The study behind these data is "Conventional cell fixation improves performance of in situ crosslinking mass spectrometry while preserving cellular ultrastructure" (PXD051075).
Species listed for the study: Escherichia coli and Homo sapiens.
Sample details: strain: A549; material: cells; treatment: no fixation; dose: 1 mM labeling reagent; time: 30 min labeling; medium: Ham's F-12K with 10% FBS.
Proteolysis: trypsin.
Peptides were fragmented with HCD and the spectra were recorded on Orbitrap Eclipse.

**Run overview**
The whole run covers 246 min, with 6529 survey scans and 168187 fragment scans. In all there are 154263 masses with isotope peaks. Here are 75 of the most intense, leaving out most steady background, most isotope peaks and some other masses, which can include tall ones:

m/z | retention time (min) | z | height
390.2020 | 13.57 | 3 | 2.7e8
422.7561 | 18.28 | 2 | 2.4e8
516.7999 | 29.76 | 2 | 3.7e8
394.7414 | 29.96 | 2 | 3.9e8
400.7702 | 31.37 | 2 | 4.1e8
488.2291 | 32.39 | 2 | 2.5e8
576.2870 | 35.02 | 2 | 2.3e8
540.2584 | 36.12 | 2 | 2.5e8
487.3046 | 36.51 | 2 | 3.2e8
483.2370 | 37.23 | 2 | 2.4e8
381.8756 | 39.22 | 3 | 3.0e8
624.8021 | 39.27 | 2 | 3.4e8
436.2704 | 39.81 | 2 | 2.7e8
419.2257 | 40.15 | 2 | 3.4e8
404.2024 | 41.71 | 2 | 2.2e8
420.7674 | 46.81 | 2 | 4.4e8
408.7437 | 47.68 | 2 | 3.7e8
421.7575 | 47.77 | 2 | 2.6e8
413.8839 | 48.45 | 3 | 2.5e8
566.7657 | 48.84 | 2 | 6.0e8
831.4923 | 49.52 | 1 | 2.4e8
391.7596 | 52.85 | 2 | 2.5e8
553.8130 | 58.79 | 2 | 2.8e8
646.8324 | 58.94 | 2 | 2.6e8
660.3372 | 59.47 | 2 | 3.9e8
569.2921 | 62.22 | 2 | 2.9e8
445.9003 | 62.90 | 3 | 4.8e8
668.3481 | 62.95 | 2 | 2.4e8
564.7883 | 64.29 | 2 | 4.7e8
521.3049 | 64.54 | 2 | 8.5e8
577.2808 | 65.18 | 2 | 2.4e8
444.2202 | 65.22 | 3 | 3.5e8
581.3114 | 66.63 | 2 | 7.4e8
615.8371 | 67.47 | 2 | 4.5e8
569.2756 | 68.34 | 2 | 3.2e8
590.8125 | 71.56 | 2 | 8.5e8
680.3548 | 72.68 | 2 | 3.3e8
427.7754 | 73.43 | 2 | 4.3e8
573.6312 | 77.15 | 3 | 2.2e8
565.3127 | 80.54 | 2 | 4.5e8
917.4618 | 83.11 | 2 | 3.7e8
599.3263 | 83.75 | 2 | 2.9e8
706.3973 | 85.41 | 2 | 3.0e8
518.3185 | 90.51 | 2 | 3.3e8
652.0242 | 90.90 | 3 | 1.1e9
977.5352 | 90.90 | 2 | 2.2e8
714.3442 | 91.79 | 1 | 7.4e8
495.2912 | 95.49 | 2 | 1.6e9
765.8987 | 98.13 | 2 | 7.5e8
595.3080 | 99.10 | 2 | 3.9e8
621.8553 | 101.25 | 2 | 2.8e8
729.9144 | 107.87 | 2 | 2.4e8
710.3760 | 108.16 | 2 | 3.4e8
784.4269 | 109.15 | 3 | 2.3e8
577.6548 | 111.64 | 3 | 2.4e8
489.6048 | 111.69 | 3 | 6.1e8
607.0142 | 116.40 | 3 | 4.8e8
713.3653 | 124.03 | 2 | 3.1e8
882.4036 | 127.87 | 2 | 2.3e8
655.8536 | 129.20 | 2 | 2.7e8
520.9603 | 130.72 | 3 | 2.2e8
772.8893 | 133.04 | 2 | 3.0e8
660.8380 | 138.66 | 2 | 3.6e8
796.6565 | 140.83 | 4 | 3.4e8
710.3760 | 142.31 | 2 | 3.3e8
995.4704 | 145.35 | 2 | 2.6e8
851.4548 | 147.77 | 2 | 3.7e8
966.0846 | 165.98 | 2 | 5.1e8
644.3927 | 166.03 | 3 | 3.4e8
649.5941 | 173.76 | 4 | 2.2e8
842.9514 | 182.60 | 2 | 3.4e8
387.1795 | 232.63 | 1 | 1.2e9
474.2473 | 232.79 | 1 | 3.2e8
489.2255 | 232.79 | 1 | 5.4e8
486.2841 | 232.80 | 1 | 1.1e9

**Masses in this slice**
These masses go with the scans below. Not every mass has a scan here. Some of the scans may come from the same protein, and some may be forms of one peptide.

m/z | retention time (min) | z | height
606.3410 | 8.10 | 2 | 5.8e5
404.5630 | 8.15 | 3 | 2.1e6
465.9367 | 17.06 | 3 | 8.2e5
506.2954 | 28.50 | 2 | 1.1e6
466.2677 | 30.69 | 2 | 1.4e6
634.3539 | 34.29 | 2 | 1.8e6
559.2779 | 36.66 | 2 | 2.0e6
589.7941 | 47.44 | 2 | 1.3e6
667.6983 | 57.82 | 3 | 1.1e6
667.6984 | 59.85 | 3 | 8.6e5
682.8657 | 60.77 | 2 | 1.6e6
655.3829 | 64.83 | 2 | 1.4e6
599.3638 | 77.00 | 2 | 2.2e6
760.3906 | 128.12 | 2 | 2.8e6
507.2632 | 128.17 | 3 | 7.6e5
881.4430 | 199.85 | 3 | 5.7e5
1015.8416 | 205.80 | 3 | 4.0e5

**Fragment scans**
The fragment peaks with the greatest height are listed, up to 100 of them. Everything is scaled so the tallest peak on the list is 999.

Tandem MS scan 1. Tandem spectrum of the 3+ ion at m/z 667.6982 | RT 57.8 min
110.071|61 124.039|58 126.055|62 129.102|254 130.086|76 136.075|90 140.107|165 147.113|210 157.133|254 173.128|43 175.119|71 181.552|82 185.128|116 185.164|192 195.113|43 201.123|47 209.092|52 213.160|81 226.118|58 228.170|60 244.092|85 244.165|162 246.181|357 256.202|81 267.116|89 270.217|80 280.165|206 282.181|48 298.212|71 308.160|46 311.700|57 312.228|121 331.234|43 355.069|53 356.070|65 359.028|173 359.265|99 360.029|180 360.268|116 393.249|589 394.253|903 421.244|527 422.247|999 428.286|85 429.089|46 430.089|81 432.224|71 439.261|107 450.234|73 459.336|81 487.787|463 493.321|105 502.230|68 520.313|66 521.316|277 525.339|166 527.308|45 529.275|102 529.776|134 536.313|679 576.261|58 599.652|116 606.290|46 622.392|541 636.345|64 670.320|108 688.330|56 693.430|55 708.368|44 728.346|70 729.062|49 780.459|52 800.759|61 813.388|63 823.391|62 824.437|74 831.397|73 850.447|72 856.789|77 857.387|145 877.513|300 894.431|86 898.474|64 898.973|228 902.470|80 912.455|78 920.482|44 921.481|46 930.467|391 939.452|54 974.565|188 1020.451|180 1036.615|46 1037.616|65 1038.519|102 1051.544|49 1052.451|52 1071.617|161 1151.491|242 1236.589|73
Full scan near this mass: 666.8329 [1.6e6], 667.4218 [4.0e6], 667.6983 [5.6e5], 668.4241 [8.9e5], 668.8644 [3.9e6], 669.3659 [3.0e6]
What each peak is: 129.102 y1-H2O | 130.086 y1-NH3 | 136.075 imm Y | 147.113 y1 | 226.118 b2-NH3 | 311.700 y5^2+ | 331.234 y2 | 428.286 y3 | 439.261 y8^2+ | 450.234 int PPPSA | 487.787 y9^2+ | 502.230 int PGPYS | 525.339 y4 | 527.308 y10-H2O^2+ | 536.313 y10^2+ | 622.392 y5 | 693.430 y6 | 780.459 y7 | 813.388 b8-H2O | 831.397 b8 | 877.513 y8 | 902.470 a9 | 912.455 b9-H2O | 930.467 b9 | 974.565 y9 | 1071.617 y10
Hits:
* NKPGPYSSVPPPSAPPPK(prop)K, 90%
Protein: Nucleolar and coiled-body phosphoprotein 1 (NOLC1, Q14978)

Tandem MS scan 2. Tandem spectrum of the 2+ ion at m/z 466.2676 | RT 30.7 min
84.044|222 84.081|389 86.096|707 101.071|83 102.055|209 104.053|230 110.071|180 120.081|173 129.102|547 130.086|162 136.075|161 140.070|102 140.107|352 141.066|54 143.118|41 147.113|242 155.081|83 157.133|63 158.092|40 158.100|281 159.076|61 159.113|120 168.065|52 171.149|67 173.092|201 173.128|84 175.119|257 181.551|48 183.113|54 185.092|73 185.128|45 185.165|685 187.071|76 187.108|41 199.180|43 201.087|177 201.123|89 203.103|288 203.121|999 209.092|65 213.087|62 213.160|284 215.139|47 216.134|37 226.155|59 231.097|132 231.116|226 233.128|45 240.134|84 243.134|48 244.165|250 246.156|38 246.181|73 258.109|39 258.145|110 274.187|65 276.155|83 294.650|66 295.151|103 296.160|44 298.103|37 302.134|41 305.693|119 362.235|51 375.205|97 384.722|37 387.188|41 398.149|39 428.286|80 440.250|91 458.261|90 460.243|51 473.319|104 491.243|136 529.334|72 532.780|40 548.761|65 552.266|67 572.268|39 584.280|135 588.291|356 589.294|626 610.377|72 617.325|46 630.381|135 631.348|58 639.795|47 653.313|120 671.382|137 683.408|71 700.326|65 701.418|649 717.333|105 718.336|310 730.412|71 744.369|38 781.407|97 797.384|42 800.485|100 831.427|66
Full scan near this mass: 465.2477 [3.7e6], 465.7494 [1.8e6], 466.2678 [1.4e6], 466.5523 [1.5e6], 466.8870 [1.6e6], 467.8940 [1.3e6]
What each peak is: 84.081 imm K-NH3 | 104.053 imm M | 129.102 y1-H2O | 130.086 y1-NH3 | 147.113 y1 | 203.121 a2 | 226.155 y2-H2O | 231.116 b2 | 244.165 y2 | 428.286 y3 | 458.261 int ATTK(prop) | 529.334 y4 | 630.381 y5 | 683.408 y6-H2O | 701.418 y6 | 800.485 y7
Hits:
* MVATTK(prop)PK, 90%
Protein: Nucleolar and coiled-body phosphoprotein 1 (NOLC1, Q14978)

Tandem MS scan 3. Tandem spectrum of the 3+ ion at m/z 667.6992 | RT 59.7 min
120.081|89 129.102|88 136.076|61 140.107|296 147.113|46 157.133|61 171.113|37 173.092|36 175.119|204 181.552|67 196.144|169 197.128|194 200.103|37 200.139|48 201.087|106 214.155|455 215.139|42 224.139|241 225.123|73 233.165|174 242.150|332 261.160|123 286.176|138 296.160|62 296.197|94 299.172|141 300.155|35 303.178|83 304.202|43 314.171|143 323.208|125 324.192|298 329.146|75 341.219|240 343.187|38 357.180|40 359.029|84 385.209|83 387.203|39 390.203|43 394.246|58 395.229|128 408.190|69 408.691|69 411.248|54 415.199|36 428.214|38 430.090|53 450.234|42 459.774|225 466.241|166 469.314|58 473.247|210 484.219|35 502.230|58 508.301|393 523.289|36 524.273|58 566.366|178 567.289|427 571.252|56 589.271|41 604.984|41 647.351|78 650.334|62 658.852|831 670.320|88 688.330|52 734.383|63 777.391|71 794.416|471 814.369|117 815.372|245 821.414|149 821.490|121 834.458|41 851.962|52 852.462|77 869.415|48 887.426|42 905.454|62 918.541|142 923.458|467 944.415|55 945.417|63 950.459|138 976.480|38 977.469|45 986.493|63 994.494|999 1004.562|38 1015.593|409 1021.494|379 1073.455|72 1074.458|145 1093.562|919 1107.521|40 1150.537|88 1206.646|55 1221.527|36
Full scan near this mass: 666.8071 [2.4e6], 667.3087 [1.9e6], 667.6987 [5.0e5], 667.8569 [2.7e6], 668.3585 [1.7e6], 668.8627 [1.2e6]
What each peak is: 129.102 y1-H2O | 136.076 imm Y | 147.113 y1 | 299.172 b2 | 411.248 y8^2+ | 459.774 y9^2+ | 469.314 y4 | 508.301 y10^2+ | 566.366 y5 | 821.490 y8 | 851.962 y17^2+ | 852.462 y17^2+ M+1 | 869.415 b8-H2O | 887.426 b8 | 918.541 y9 | 986.493 b9 | 1015.593 y10
Hits:
* NK(prop)PGPYSSVPPPSAPPPKK, 85%
Protein: Nucleolar and coiled-body phosphoprotein 1 (NOLC1, Q14978)

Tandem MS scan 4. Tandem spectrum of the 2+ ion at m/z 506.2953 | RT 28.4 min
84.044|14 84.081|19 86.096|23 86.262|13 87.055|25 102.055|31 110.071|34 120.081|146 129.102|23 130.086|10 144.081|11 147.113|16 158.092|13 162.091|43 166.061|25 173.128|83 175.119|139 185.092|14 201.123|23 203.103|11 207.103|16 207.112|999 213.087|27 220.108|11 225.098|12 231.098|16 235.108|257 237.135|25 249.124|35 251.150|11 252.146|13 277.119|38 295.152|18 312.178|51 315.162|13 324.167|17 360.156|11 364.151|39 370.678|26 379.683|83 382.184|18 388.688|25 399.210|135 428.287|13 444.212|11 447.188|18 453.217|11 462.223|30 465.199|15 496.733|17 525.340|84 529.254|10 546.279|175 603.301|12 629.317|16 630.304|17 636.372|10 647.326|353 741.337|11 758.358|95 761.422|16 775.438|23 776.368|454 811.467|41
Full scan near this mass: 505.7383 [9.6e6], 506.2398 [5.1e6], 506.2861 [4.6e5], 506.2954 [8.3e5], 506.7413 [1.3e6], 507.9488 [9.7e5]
What each peak is: 84.044 imm Q-NH3 | 84.081 imm K-NH3 | 86.096 imm L/I | 129.102 y1-H2O | 130.086 y1-NH3 | 147.113 y1 | 173.128 a2 | 201.123 b2 | 428.287 y3 | 525.340 y4 | 636.372 y5-NH3 | 811.467 y7
Hits:
* SLGTQPPK(prop)K, 40%
Protein: Nucleolar and coiled-body phosphoprotein 1 (NOLC1, Q14978), if the peptide is right

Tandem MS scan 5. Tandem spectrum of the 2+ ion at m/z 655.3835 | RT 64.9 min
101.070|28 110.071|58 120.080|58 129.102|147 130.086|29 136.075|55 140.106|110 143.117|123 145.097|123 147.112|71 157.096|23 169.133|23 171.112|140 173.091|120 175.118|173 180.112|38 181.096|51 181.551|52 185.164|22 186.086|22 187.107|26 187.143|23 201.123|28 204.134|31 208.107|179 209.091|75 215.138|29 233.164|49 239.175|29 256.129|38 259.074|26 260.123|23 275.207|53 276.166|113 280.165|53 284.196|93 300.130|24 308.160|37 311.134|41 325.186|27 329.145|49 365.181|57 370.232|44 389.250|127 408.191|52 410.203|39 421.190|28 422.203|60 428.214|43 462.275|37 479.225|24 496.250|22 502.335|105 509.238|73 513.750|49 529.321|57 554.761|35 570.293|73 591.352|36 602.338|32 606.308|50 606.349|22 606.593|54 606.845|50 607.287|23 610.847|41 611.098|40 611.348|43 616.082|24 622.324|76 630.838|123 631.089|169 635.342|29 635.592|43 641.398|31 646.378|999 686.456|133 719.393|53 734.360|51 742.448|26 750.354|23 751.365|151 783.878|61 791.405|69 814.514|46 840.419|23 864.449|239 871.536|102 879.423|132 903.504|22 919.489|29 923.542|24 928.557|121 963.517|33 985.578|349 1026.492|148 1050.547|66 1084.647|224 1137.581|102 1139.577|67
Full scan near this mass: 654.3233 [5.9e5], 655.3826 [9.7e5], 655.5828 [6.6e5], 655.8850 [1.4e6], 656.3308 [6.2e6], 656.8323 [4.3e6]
What each peak is: 101.070 a1 | 129.102 int VG-CO | 157.096 int VG | 175.118 y1 | 186.086 int GQ | 187.143 int LT-CO | 208.107 b2-H2O | 209.091 b2-NH3 | 215.138 int LT | 276.166 y2 | 300.130 int GGGQ | 308.160 b3-NH3 | 325.186 b3 | 365.181 b4-NH3 | 389.250 y3 | 422.203 b5-NH3 | 479.225 b6-NH3 | 496.250 b6 | 502.335 y4 | 591.352 y11^2+ | 607.287 b7-NH3 | 646.378 precursor-H2O^2+ | 686.456 y5 | 791.405 b8-NH3 | 814.514 y6 | 871.536 y7 | 903.504 b9-H2O | 928.557 y8 | 985.578 y9 | 1084.647 y10
Hits:
* QPVGGGQK(prop)LLTR, 90%
Protein: Nucleolar and coiled-body phosphoprotein 1 (NOLC1, Q14978)

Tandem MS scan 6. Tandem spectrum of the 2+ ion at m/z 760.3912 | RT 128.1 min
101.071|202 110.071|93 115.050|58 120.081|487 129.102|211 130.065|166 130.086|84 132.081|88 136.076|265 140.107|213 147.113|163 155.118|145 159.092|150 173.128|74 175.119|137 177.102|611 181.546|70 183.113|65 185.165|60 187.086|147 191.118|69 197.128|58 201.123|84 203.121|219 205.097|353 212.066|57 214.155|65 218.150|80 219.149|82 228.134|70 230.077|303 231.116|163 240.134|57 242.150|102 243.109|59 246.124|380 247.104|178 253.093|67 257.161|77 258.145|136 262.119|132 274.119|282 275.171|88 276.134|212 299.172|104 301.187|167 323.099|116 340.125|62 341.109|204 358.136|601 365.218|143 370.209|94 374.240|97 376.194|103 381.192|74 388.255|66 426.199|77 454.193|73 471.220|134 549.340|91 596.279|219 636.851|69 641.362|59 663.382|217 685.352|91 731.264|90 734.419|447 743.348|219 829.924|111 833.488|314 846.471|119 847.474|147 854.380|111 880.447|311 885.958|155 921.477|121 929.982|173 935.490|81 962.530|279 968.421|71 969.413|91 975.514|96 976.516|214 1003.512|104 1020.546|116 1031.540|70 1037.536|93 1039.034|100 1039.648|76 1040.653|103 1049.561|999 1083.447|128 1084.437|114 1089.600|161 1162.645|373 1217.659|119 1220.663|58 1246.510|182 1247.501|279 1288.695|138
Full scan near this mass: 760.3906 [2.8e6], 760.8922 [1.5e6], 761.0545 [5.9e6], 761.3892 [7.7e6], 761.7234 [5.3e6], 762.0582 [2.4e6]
What each peak is: 101.071 imm Q | 120.081 imm F | 129.102 y1-H2O | 130.086 y1-NH3 | 147.113 y1 | 201.123 y2-NH3 | 212.066 b2-H2O | 218.150 y2 | 230.077 b2 | 340.125 b3-H2O | 341.109 b3-NH3 | 358.136 b3 | 365.218 y3 | 370.209 int ANK(prop) | 454.193 b4-NH3 | 471.220 b4 | 549.340 y4 | 636.851 y11-H2O^2+ | 663.382 y5 | 734.419 y6 | 833.488 y7 | 962.530 y8 | 1049.561 y9 | 1162.645 y10
Hits:
* DNQLSEVANK(prop)FAK, 90%
Protein: Nucleolar and coiled-body phosphoprotein 1 (NOLC1, Q14978)

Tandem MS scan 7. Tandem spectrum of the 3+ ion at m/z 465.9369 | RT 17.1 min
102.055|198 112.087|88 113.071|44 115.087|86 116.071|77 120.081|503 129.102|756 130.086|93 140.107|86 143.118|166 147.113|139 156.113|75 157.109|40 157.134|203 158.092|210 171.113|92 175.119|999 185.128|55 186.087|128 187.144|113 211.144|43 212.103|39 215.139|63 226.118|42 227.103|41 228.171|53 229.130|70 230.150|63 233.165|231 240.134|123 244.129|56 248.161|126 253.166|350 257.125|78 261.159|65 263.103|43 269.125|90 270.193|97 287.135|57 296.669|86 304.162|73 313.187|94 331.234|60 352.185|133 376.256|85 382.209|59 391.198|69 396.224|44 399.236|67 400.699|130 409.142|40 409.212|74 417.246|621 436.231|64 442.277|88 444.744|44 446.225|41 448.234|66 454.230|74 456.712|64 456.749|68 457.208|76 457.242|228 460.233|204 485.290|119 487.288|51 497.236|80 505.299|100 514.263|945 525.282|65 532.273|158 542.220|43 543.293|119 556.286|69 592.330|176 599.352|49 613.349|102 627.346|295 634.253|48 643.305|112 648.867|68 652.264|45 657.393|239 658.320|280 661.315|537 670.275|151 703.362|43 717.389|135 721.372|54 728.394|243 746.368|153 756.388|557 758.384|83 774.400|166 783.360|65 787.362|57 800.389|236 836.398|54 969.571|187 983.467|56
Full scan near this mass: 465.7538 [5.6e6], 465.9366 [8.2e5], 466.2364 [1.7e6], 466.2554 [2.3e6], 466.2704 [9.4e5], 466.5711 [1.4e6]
What each peak is: 129.102 y1-H2O | 130.086 y1-NH3 | 143.118 a2 | 147.113 y1 | 171.113 b2 | 331.234 y2 | 485.290 y9^2+ | 613.349 y13^2+ | 648.867 y14^2+ | 657.393 y6 | 969.571 y9
Hits:
* VAGGAAPSKPASAK(prop)K, 40%
Protein: Nucleolar and coiled-body phosphoprotein 1 (NOLC1, Q14978), if the peptide is right

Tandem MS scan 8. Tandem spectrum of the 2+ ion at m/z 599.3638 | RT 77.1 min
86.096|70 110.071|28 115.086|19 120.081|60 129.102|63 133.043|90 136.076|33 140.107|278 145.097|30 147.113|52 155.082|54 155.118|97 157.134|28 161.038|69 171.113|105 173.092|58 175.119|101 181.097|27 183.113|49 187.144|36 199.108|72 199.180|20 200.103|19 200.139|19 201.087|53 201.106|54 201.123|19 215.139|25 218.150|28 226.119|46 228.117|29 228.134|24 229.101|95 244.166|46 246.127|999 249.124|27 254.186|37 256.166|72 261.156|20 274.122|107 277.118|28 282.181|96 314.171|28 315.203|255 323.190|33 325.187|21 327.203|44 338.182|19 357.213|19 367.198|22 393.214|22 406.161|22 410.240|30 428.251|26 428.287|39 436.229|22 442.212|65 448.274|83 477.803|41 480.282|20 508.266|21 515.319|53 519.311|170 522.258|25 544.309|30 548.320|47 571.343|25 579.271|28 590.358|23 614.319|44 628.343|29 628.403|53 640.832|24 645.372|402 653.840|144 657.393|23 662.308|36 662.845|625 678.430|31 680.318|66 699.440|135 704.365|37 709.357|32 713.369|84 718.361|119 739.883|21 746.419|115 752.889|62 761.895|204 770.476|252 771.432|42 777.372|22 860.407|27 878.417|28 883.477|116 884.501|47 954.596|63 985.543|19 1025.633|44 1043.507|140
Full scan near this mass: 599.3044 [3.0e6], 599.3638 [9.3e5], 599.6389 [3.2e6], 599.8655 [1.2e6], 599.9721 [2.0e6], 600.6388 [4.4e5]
What each peak is: 86.096 imm L/I | 129.102 y1-H2O | 145.097 a2 | 147.113 y1 | 155.082 b2-H2O | 173.092 b2 | 200.139 y2-H2O | 201.123 y2-NH3 | 218.150 y2 | 226.119 b3-H2O | 315.203 y3 | 410.240 b4-H2O | 428.251 b4 | 428.287 y4 | 477.803 y9^2+ | 515.319 y5 | 590.358 precursor-H2O^2+ | 628.403 y6 | 699.440 y7 | 770.476 y8 | 954.596 y9 | 1025.633 y10
Hits:
* ATAK(prop)AALSLPAK, 90%
Protein: Nucleolar and coiled-body phosphoprotein 1 (NOLC1, Q14978)

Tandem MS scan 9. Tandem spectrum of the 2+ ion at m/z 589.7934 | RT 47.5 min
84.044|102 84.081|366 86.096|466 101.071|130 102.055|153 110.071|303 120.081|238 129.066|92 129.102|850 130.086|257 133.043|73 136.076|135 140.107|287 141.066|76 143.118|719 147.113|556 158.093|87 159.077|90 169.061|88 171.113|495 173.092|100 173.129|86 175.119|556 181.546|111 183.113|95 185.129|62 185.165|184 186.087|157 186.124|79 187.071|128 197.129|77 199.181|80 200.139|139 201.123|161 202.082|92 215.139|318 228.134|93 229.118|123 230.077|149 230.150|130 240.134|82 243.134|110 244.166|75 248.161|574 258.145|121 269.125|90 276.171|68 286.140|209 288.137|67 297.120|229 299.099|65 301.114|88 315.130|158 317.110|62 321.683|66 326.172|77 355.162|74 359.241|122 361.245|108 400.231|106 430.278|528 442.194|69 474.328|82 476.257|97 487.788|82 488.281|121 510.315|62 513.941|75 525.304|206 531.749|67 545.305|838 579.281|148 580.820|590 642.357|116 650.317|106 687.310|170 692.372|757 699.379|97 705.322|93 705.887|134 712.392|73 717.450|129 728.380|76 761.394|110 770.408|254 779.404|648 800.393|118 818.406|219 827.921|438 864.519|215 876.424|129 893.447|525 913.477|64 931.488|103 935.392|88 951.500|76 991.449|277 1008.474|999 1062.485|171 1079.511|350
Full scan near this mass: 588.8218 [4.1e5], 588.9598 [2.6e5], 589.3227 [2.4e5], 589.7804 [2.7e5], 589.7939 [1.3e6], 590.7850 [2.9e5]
What each peak is: 120.081 imm F | 143.118 a2 | 158.093 y1-NH3 | 171.113 b2 | 175.119 y1 | 258.145 a3 | 286.140 b3 | 299.099 int DNS-H2O | 301.114 int ADN | 317.110 int DNS | 359.241 y2 | 430.278 y3 | 531.749 y9-NH3^2+ | 545.305 y4 | 692.372 y5 | 761.394 y6-H2O | 779.404 y6 | 876.424 y7-NH3 | 893.447 y7 | 991.449 y8-NH3 | 1008.474 y8 | 1062.485 y9-NH3 | 1079.511 y9
Hits:
* VADNSFDAK(prop)R, 90%
Protein: Nucleolar and coiled-body phosphoprotein 1 (NOLC1, Q14978)

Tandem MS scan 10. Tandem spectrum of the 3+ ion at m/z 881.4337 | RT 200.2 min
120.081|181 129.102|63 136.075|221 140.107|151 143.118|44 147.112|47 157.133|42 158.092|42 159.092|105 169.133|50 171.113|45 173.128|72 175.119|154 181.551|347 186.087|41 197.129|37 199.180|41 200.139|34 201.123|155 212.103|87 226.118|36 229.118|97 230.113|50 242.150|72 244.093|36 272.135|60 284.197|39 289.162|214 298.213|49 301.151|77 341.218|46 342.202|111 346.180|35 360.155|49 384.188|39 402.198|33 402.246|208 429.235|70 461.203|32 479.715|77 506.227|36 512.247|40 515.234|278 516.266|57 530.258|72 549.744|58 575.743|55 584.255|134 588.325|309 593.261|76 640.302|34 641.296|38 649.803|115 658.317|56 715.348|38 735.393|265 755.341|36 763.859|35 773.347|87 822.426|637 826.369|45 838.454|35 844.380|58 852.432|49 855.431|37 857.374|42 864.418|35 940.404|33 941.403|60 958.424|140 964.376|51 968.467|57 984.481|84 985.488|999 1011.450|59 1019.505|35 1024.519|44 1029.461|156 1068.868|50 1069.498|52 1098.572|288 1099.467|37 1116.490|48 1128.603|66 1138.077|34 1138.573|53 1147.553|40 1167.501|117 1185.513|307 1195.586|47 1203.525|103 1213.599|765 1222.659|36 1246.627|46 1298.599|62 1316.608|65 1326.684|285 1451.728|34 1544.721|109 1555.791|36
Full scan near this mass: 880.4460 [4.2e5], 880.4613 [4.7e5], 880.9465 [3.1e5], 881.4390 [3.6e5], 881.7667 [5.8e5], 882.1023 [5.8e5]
What each peak is: 120.081 imm F | 136.075 imm Y | 158.092 y1-NH3 | 159.092 imm W | 173.128 int SL-CO | 175.119 y1 | 186.087 int AN | 201.123 int SL | 212.103 b3-H2O | 229.118 int LD | 230.113 b3 | 244.093 int QD | 272.135 y2-NH3 | 289.162 y2 | 301.151 b4 | 342.202 int LLD | 384.188 b5-H2O | 402.198 b5 | 402.246 y3 | 429.235 int SLLD | 512.247 b6-H2O | 530.258 b6 | 588.325 y4 | 640.302 b7-H2O | 641.296 b7-NH3 | 658.317 b7 | 735.393 y5 | 773.347 b8 | 822.426 y6 | 826.369 b9-H2O | 844.380 b9 | 940.404 b10-H2O | 941.403 b10-NH3 | 958.424 b10 | 968.467 y7-NH3 | 984.481 y17-NH3^2+ | 985.488 y7 | 1011.450 b11-H2O | 1029.461 b11 | 1098.572 y8 | 1099.467 b12-NH3 | 1116.490 b12 | 1185.513 b13-H2O | 1195.586 y9-H2O | 1203.525 b13 | 1213.599 y9 | 1298.599 b14-H2O | 1316.608 b14 | 1326.684 y10 | 1544.721 b16
Hits:
* ATGATQQDANASSLLDIYSFWLNR, 99%
Protein: a variant or close relative of Nucleolar and coiled-body phosphoprotein 1 (NOLC1, Q14978)

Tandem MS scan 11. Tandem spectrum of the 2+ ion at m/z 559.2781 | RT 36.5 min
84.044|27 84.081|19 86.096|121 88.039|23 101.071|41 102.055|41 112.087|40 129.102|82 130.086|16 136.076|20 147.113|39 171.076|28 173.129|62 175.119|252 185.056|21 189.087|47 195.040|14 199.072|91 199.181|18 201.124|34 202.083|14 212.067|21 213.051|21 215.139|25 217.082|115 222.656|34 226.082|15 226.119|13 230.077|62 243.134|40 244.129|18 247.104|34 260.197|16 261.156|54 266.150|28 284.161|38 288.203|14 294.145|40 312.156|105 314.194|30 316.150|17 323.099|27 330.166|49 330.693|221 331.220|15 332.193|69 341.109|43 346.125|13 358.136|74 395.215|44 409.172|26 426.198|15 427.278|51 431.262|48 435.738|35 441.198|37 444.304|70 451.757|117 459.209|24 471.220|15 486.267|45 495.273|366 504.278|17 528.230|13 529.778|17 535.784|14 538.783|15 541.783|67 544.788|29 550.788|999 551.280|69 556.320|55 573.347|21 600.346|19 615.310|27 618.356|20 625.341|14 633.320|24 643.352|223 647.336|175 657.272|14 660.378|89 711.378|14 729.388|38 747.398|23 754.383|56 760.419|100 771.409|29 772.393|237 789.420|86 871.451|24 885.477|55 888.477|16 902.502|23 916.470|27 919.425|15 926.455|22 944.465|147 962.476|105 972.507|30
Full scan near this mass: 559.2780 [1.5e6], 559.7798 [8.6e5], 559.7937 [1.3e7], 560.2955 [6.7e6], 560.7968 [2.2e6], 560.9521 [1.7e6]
Compared with scan 6, this peptide measures about 402.23 Da lighter. The peaks in common include that scan's b2, b3, b4 and y1. Shifted by that mass: scan 6's y5 to 261.156 (y2 here), y6 to 332.193 (y3 here), y7 to 431.262 (y4 here), y9 to 647.336 (y6 here), y10 to 760.419 (y7 here).
What each peak is: 84.044 imm E-H2O | 84.081 imm K-NH3 | 86.096 imm L/I | 88.039 a1 | 101.071 imm Q | 102.055 imm E | 129.102 y1-H2O | 130.086 y1-NH3 | 147.113 y1 | 202.083 a2 | 212.067 b2-H2O | 213.051 b2-NH3 | 230.077 b2 | 244.129 y2-NH3 | 261.156 y2 | 332.193 y3 | 341.109 b3-NH3 | 358.136 b3 | 431.262 y4 | 435.738 y8-H2O^2+ | 471.220 b4 | 647.336 y6 | 760.419 y7 | 871.451 y8-NH3 | 888.477 y8
Hits:
* DNQLSEVANK, 99%
Protein: Nucleolar and coiled-body phosphoprotein 1 (NOLC1, Q14978)
Likely also present: ESIESEIRR, 2+, precursor 559.79. Ions: 175.119 y1 | 217.082 b2 | 330.166 b3 | 331.220 y2 | 444.304 y3 | 459.209 b4 | 573.347 y4 | 660.378 y5 | 789.420 y6 | 902.502 y7 | 944.465 b8

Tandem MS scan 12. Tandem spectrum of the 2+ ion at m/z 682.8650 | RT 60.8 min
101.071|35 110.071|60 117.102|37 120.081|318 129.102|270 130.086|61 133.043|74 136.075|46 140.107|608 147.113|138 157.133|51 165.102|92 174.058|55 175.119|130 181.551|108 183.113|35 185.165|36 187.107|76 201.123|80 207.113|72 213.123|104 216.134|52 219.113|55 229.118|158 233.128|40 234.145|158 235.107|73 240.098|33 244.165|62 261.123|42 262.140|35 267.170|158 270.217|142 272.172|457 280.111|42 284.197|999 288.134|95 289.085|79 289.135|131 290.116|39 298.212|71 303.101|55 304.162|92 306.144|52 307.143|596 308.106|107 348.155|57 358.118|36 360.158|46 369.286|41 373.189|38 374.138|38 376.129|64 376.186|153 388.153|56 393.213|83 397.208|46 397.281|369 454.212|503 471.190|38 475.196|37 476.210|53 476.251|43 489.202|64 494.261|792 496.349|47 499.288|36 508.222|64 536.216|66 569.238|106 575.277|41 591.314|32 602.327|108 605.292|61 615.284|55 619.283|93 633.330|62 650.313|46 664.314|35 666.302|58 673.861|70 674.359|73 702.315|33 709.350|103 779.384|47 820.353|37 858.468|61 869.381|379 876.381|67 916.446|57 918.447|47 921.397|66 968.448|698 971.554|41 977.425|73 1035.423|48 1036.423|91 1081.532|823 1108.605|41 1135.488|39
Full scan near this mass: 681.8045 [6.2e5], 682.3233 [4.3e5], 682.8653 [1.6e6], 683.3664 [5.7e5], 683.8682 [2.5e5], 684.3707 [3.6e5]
What each peak is: 101.071 imm Q | 129.102 y1-H2O | 130.086 y1-NH3 | 133.043 imm C(cam) | 136.075 imm Y | 147.113 y1 | 216.134 y2-H2O | 233.128 int PY-CO | 234.145 y2 | 261.123 int PY | 267.170 b2-NH3 | 270.217 int K(prop)I-CO | 284.197 b2 | 298.212 int K(prop)I | 348.155 int PYS | 358.118 int C(cam)SQ-H2O | 369.286 a3 | 373.189 int IVC(cam) | 376.129 int C(cam)SQ | 397.208 y3 | 397.281 b3 | 475.196 int VC(cam)SQ | 476.210 int SQPY | 476.251 y4-H2O | 494.261 y4 | 496.349 b4 | 605.292 y5-NH3 | 633.330 y10^2+ | 673.861 precursor-H2O^2+ | 674.359 precursor-H2O^2+ M+1 | 709.350 y6 | 869.381 y7 | 968.448 y8 | 1081.532 y9
Hits:
* VK(prop)IVC(cam)SQPYSK, 90%
Protein: DNA repair protein XRCC1 (XRCC1, P18887)

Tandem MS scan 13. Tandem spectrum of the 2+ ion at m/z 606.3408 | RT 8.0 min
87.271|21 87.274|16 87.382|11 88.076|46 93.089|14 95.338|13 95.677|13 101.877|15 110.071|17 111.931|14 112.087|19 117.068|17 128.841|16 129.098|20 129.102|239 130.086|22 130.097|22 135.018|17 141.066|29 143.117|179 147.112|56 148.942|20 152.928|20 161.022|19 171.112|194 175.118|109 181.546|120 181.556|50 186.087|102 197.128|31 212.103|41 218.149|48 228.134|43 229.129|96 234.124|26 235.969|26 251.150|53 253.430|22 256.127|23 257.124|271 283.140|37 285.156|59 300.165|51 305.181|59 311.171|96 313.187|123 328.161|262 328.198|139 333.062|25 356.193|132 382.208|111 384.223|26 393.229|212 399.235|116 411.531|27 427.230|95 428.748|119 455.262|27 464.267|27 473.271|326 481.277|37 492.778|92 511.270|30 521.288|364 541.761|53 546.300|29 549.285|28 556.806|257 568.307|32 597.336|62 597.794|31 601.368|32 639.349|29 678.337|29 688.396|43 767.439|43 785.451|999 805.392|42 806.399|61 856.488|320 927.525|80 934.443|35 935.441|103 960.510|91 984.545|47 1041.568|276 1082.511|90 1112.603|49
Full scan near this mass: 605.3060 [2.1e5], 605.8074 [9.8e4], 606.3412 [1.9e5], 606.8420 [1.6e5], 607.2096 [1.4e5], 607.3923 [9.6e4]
What each peak is: 129.102 y1-H2O | 130.086 y1-NH3 | 143.117 a2 | 147.112 y1 | 171.112 b2 | 186.087 int AGG | 218.149 y2 | 228.134 b3 | 256.127 int APS | 257.124 int AGGA | 285.156 b4 | 305.181 y3 | 313.187 int PSK | 328.198 a5 | 356.193 b5 | 384.223 y8-H2O^2+ | 393.229 y8^2+ | 399.235 a6 | 427.230 b6 | 428.748 y9^2+ | 455.262 y5-H2O | 464.267 y10^2+ | 473.271 y5 | 481.277 int PSKPA | 492.778 y11^2+ | 521.288 y12^2+ | 556.806 y13^2+ | 568.307 int PSKPAS | 597.336 precursor-H2O^2+ | 601.368 y6 | 688.396 y7 | 767.439 y8-H2O | 785.451 y8 | 856.488 y9 | 927.525 y10 | 984.545 y11 | 1041.568 y12 | 1112.603 y13
Hits:
* VAGGAAPSKPASAK, 99%
Protein: Nucleolar and coiled-body phosphoprotein 1 (NOLC1, Q14978)

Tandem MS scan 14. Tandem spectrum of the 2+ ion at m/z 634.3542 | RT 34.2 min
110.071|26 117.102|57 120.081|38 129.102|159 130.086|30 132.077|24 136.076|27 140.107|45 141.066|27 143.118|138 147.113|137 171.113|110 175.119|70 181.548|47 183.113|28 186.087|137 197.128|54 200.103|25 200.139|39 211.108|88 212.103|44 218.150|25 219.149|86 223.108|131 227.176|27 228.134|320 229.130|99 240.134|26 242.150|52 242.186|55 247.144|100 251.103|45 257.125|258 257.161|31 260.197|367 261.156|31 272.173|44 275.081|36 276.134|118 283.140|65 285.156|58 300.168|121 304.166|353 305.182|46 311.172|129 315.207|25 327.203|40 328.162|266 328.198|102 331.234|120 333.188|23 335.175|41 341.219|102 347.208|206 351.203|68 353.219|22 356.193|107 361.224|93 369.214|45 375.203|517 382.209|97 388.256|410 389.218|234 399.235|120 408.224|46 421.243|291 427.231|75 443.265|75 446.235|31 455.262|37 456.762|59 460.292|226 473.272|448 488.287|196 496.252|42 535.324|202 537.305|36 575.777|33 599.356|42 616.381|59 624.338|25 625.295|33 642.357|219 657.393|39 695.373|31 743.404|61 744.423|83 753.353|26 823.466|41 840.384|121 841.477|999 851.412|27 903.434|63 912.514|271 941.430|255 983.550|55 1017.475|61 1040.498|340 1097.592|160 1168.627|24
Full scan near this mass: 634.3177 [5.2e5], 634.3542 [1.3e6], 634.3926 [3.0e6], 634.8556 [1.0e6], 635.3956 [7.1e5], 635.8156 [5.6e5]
Compared with scan 13, the neutral mass is about 56.03 Da heavier. Recurring here: that scan's b3, b4, b5, b6, y1, y2, y3 and y5. Shifted by that mass, divided by the ion's charge: that scan's y6 to 657.393, y7 to 744.423, y8 to 841.477, y8^2+ to 421.243, y9 to 912.514.
What each peak is: 129.102 y1-H2O | 130.086 y1-NH3 | 143.118 a2 | 147.113 y1 | 171.113 b2 | 186.087 int AGG | 200.103 int GAA | 200.139 a3 | 218.150 y2 | 228.134 b3 | 240.134 int AAP | 257.125 int AGGA | 257.161 a4 | 285.156 b4 | 305.182 y3 | 328.198 a5 | 351.203 int PSK(prop)-H2O | 353.219 int K(prop)PA | 356.193 b5 | 369.214 int PSK(prop) | 389.218 b9-H2O^2+ | 399.235 a6 | 421.243 y8^2+ | 427.231 b6 | 455.262 y5-H2O | 456.762 y9^2+ | 473.272 y5 | 537.305 int PSK(prop)PA | 624.338 int PSK(prop)PAS | 657.393 y6 | 744.423 y7 | 823.466 y8-H2O | 841.477 y8 | 912.514 y9 | 983.550 y10 | 1097.592 y12 | 1168.627 y13
Hits:
* VAGGAAPSK(prop)PASAK, 90%
Protein: Nucleolar and coiled-body phosphoprotein 1 (NOLC1, Q14978)

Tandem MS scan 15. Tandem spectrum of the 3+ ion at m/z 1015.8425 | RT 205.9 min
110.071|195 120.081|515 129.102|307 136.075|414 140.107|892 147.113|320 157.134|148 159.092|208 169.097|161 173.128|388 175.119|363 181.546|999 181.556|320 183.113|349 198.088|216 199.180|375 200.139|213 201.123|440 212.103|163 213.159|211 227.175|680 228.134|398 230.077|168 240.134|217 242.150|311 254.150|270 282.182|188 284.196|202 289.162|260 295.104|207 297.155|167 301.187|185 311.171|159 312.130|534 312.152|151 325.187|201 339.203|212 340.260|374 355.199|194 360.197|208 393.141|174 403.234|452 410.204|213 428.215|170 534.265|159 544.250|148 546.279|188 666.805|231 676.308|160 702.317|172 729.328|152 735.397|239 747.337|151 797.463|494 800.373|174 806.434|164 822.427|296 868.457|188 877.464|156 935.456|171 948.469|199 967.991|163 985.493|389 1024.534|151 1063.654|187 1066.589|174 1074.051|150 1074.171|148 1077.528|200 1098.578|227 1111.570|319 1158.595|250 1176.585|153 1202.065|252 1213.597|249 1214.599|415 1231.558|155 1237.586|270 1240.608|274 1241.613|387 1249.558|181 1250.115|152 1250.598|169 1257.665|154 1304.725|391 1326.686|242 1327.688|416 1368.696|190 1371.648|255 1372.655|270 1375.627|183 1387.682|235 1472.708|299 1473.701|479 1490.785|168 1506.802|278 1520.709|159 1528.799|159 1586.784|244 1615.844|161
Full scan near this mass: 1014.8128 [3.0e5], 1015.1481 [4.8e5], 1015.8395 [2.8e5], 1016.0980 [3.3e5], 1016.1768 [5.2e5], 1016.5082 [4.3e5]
What each peak is: 120.081 imm F | 136.075 imm Y | 159.092 imm W | 175.119 y1 | 289.162 y2 | 403.234 b3 | 735.397 y5 | 822.427 y6 | 985.493 y7 | 1098.578 y8 | 1213.597 y9 | 1214.599 y9 M+1 | 1326.686 y10 | 1327.688 y10 M+1
Hits:
* FAK(prop)ATGATQQDANASSLLDIYSFWLNR via the M+1 peak, 40%
Protein: a variant or close relative of Nucleolar and coiled-body phosphoprotein 1 (NOLC1, Q14978), if the peptide is right

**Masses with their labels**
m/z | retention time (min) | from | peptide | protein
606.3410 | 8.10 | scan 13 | VAGGAAPSKPASAK | NOLC1
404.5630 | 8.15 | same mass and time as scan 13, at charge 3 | VAGGAAPSKPASAK | NOLC1
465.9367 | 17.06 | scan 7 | VAGGAAPSKPASAK(prop)K (only a guess) | NOLC1, if the peptide is right
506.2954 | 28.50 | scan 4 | SLGTQPPK(prop)K (only a guess) | NOLC1, if the peptide is right
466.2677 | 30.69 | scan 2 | MVATTK(prop)PK | NOLC1
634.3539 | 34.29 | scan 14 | VAGGAAPSK(prop)PASAK | NOLC1
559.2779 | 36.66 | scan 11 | DNQLSEVANK | NOLC1
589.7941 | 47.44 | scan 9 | VADNSFDAK(prop)R | NOLC1
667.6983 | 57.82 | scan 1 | NKPGPYSSVPPPSAPPPK(prop)K | NOLC1
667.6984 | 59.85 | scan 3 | NK(prop)PGPYSSVPPPSAPPPKK | NOLC1
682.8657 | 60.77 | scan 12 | VK(prop)IVC(cam)SQPYSK | XRCC1
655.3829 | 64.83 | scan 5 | QPVGGGQK(prop)LLTR | NOLC1
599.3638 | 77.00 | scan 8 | ATAK(prop)AALSLPAK | NOLC1
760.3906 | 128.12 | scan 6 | DNQLSEVANK(prop)FAK | NOLC1
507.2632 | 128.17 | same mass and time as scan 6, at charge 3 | DNQLSEVANK(prop)FAK | NOLC1
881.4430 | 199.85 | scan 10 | ATGATQQDANASSLLDIYSFWLNR | a variant or close relative of NOLC1
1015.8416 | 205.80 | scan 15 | FAK(prop)ATGATQQDANASSLLDIYSFWLNR via the M+1 peak (only a guess) | a variant or close relative of NOLC1, if the peptide is right

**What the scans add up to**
- Scans 1, 2, 3, 5, 6, 8, 9, 10, 11, 13 and 14: 9 peptides of Nucleolar and coiled-body phosphoprotein 1 (NOLC1, Q14978) or of its close relatives. Scans 4, 7 and 15 may belong here too.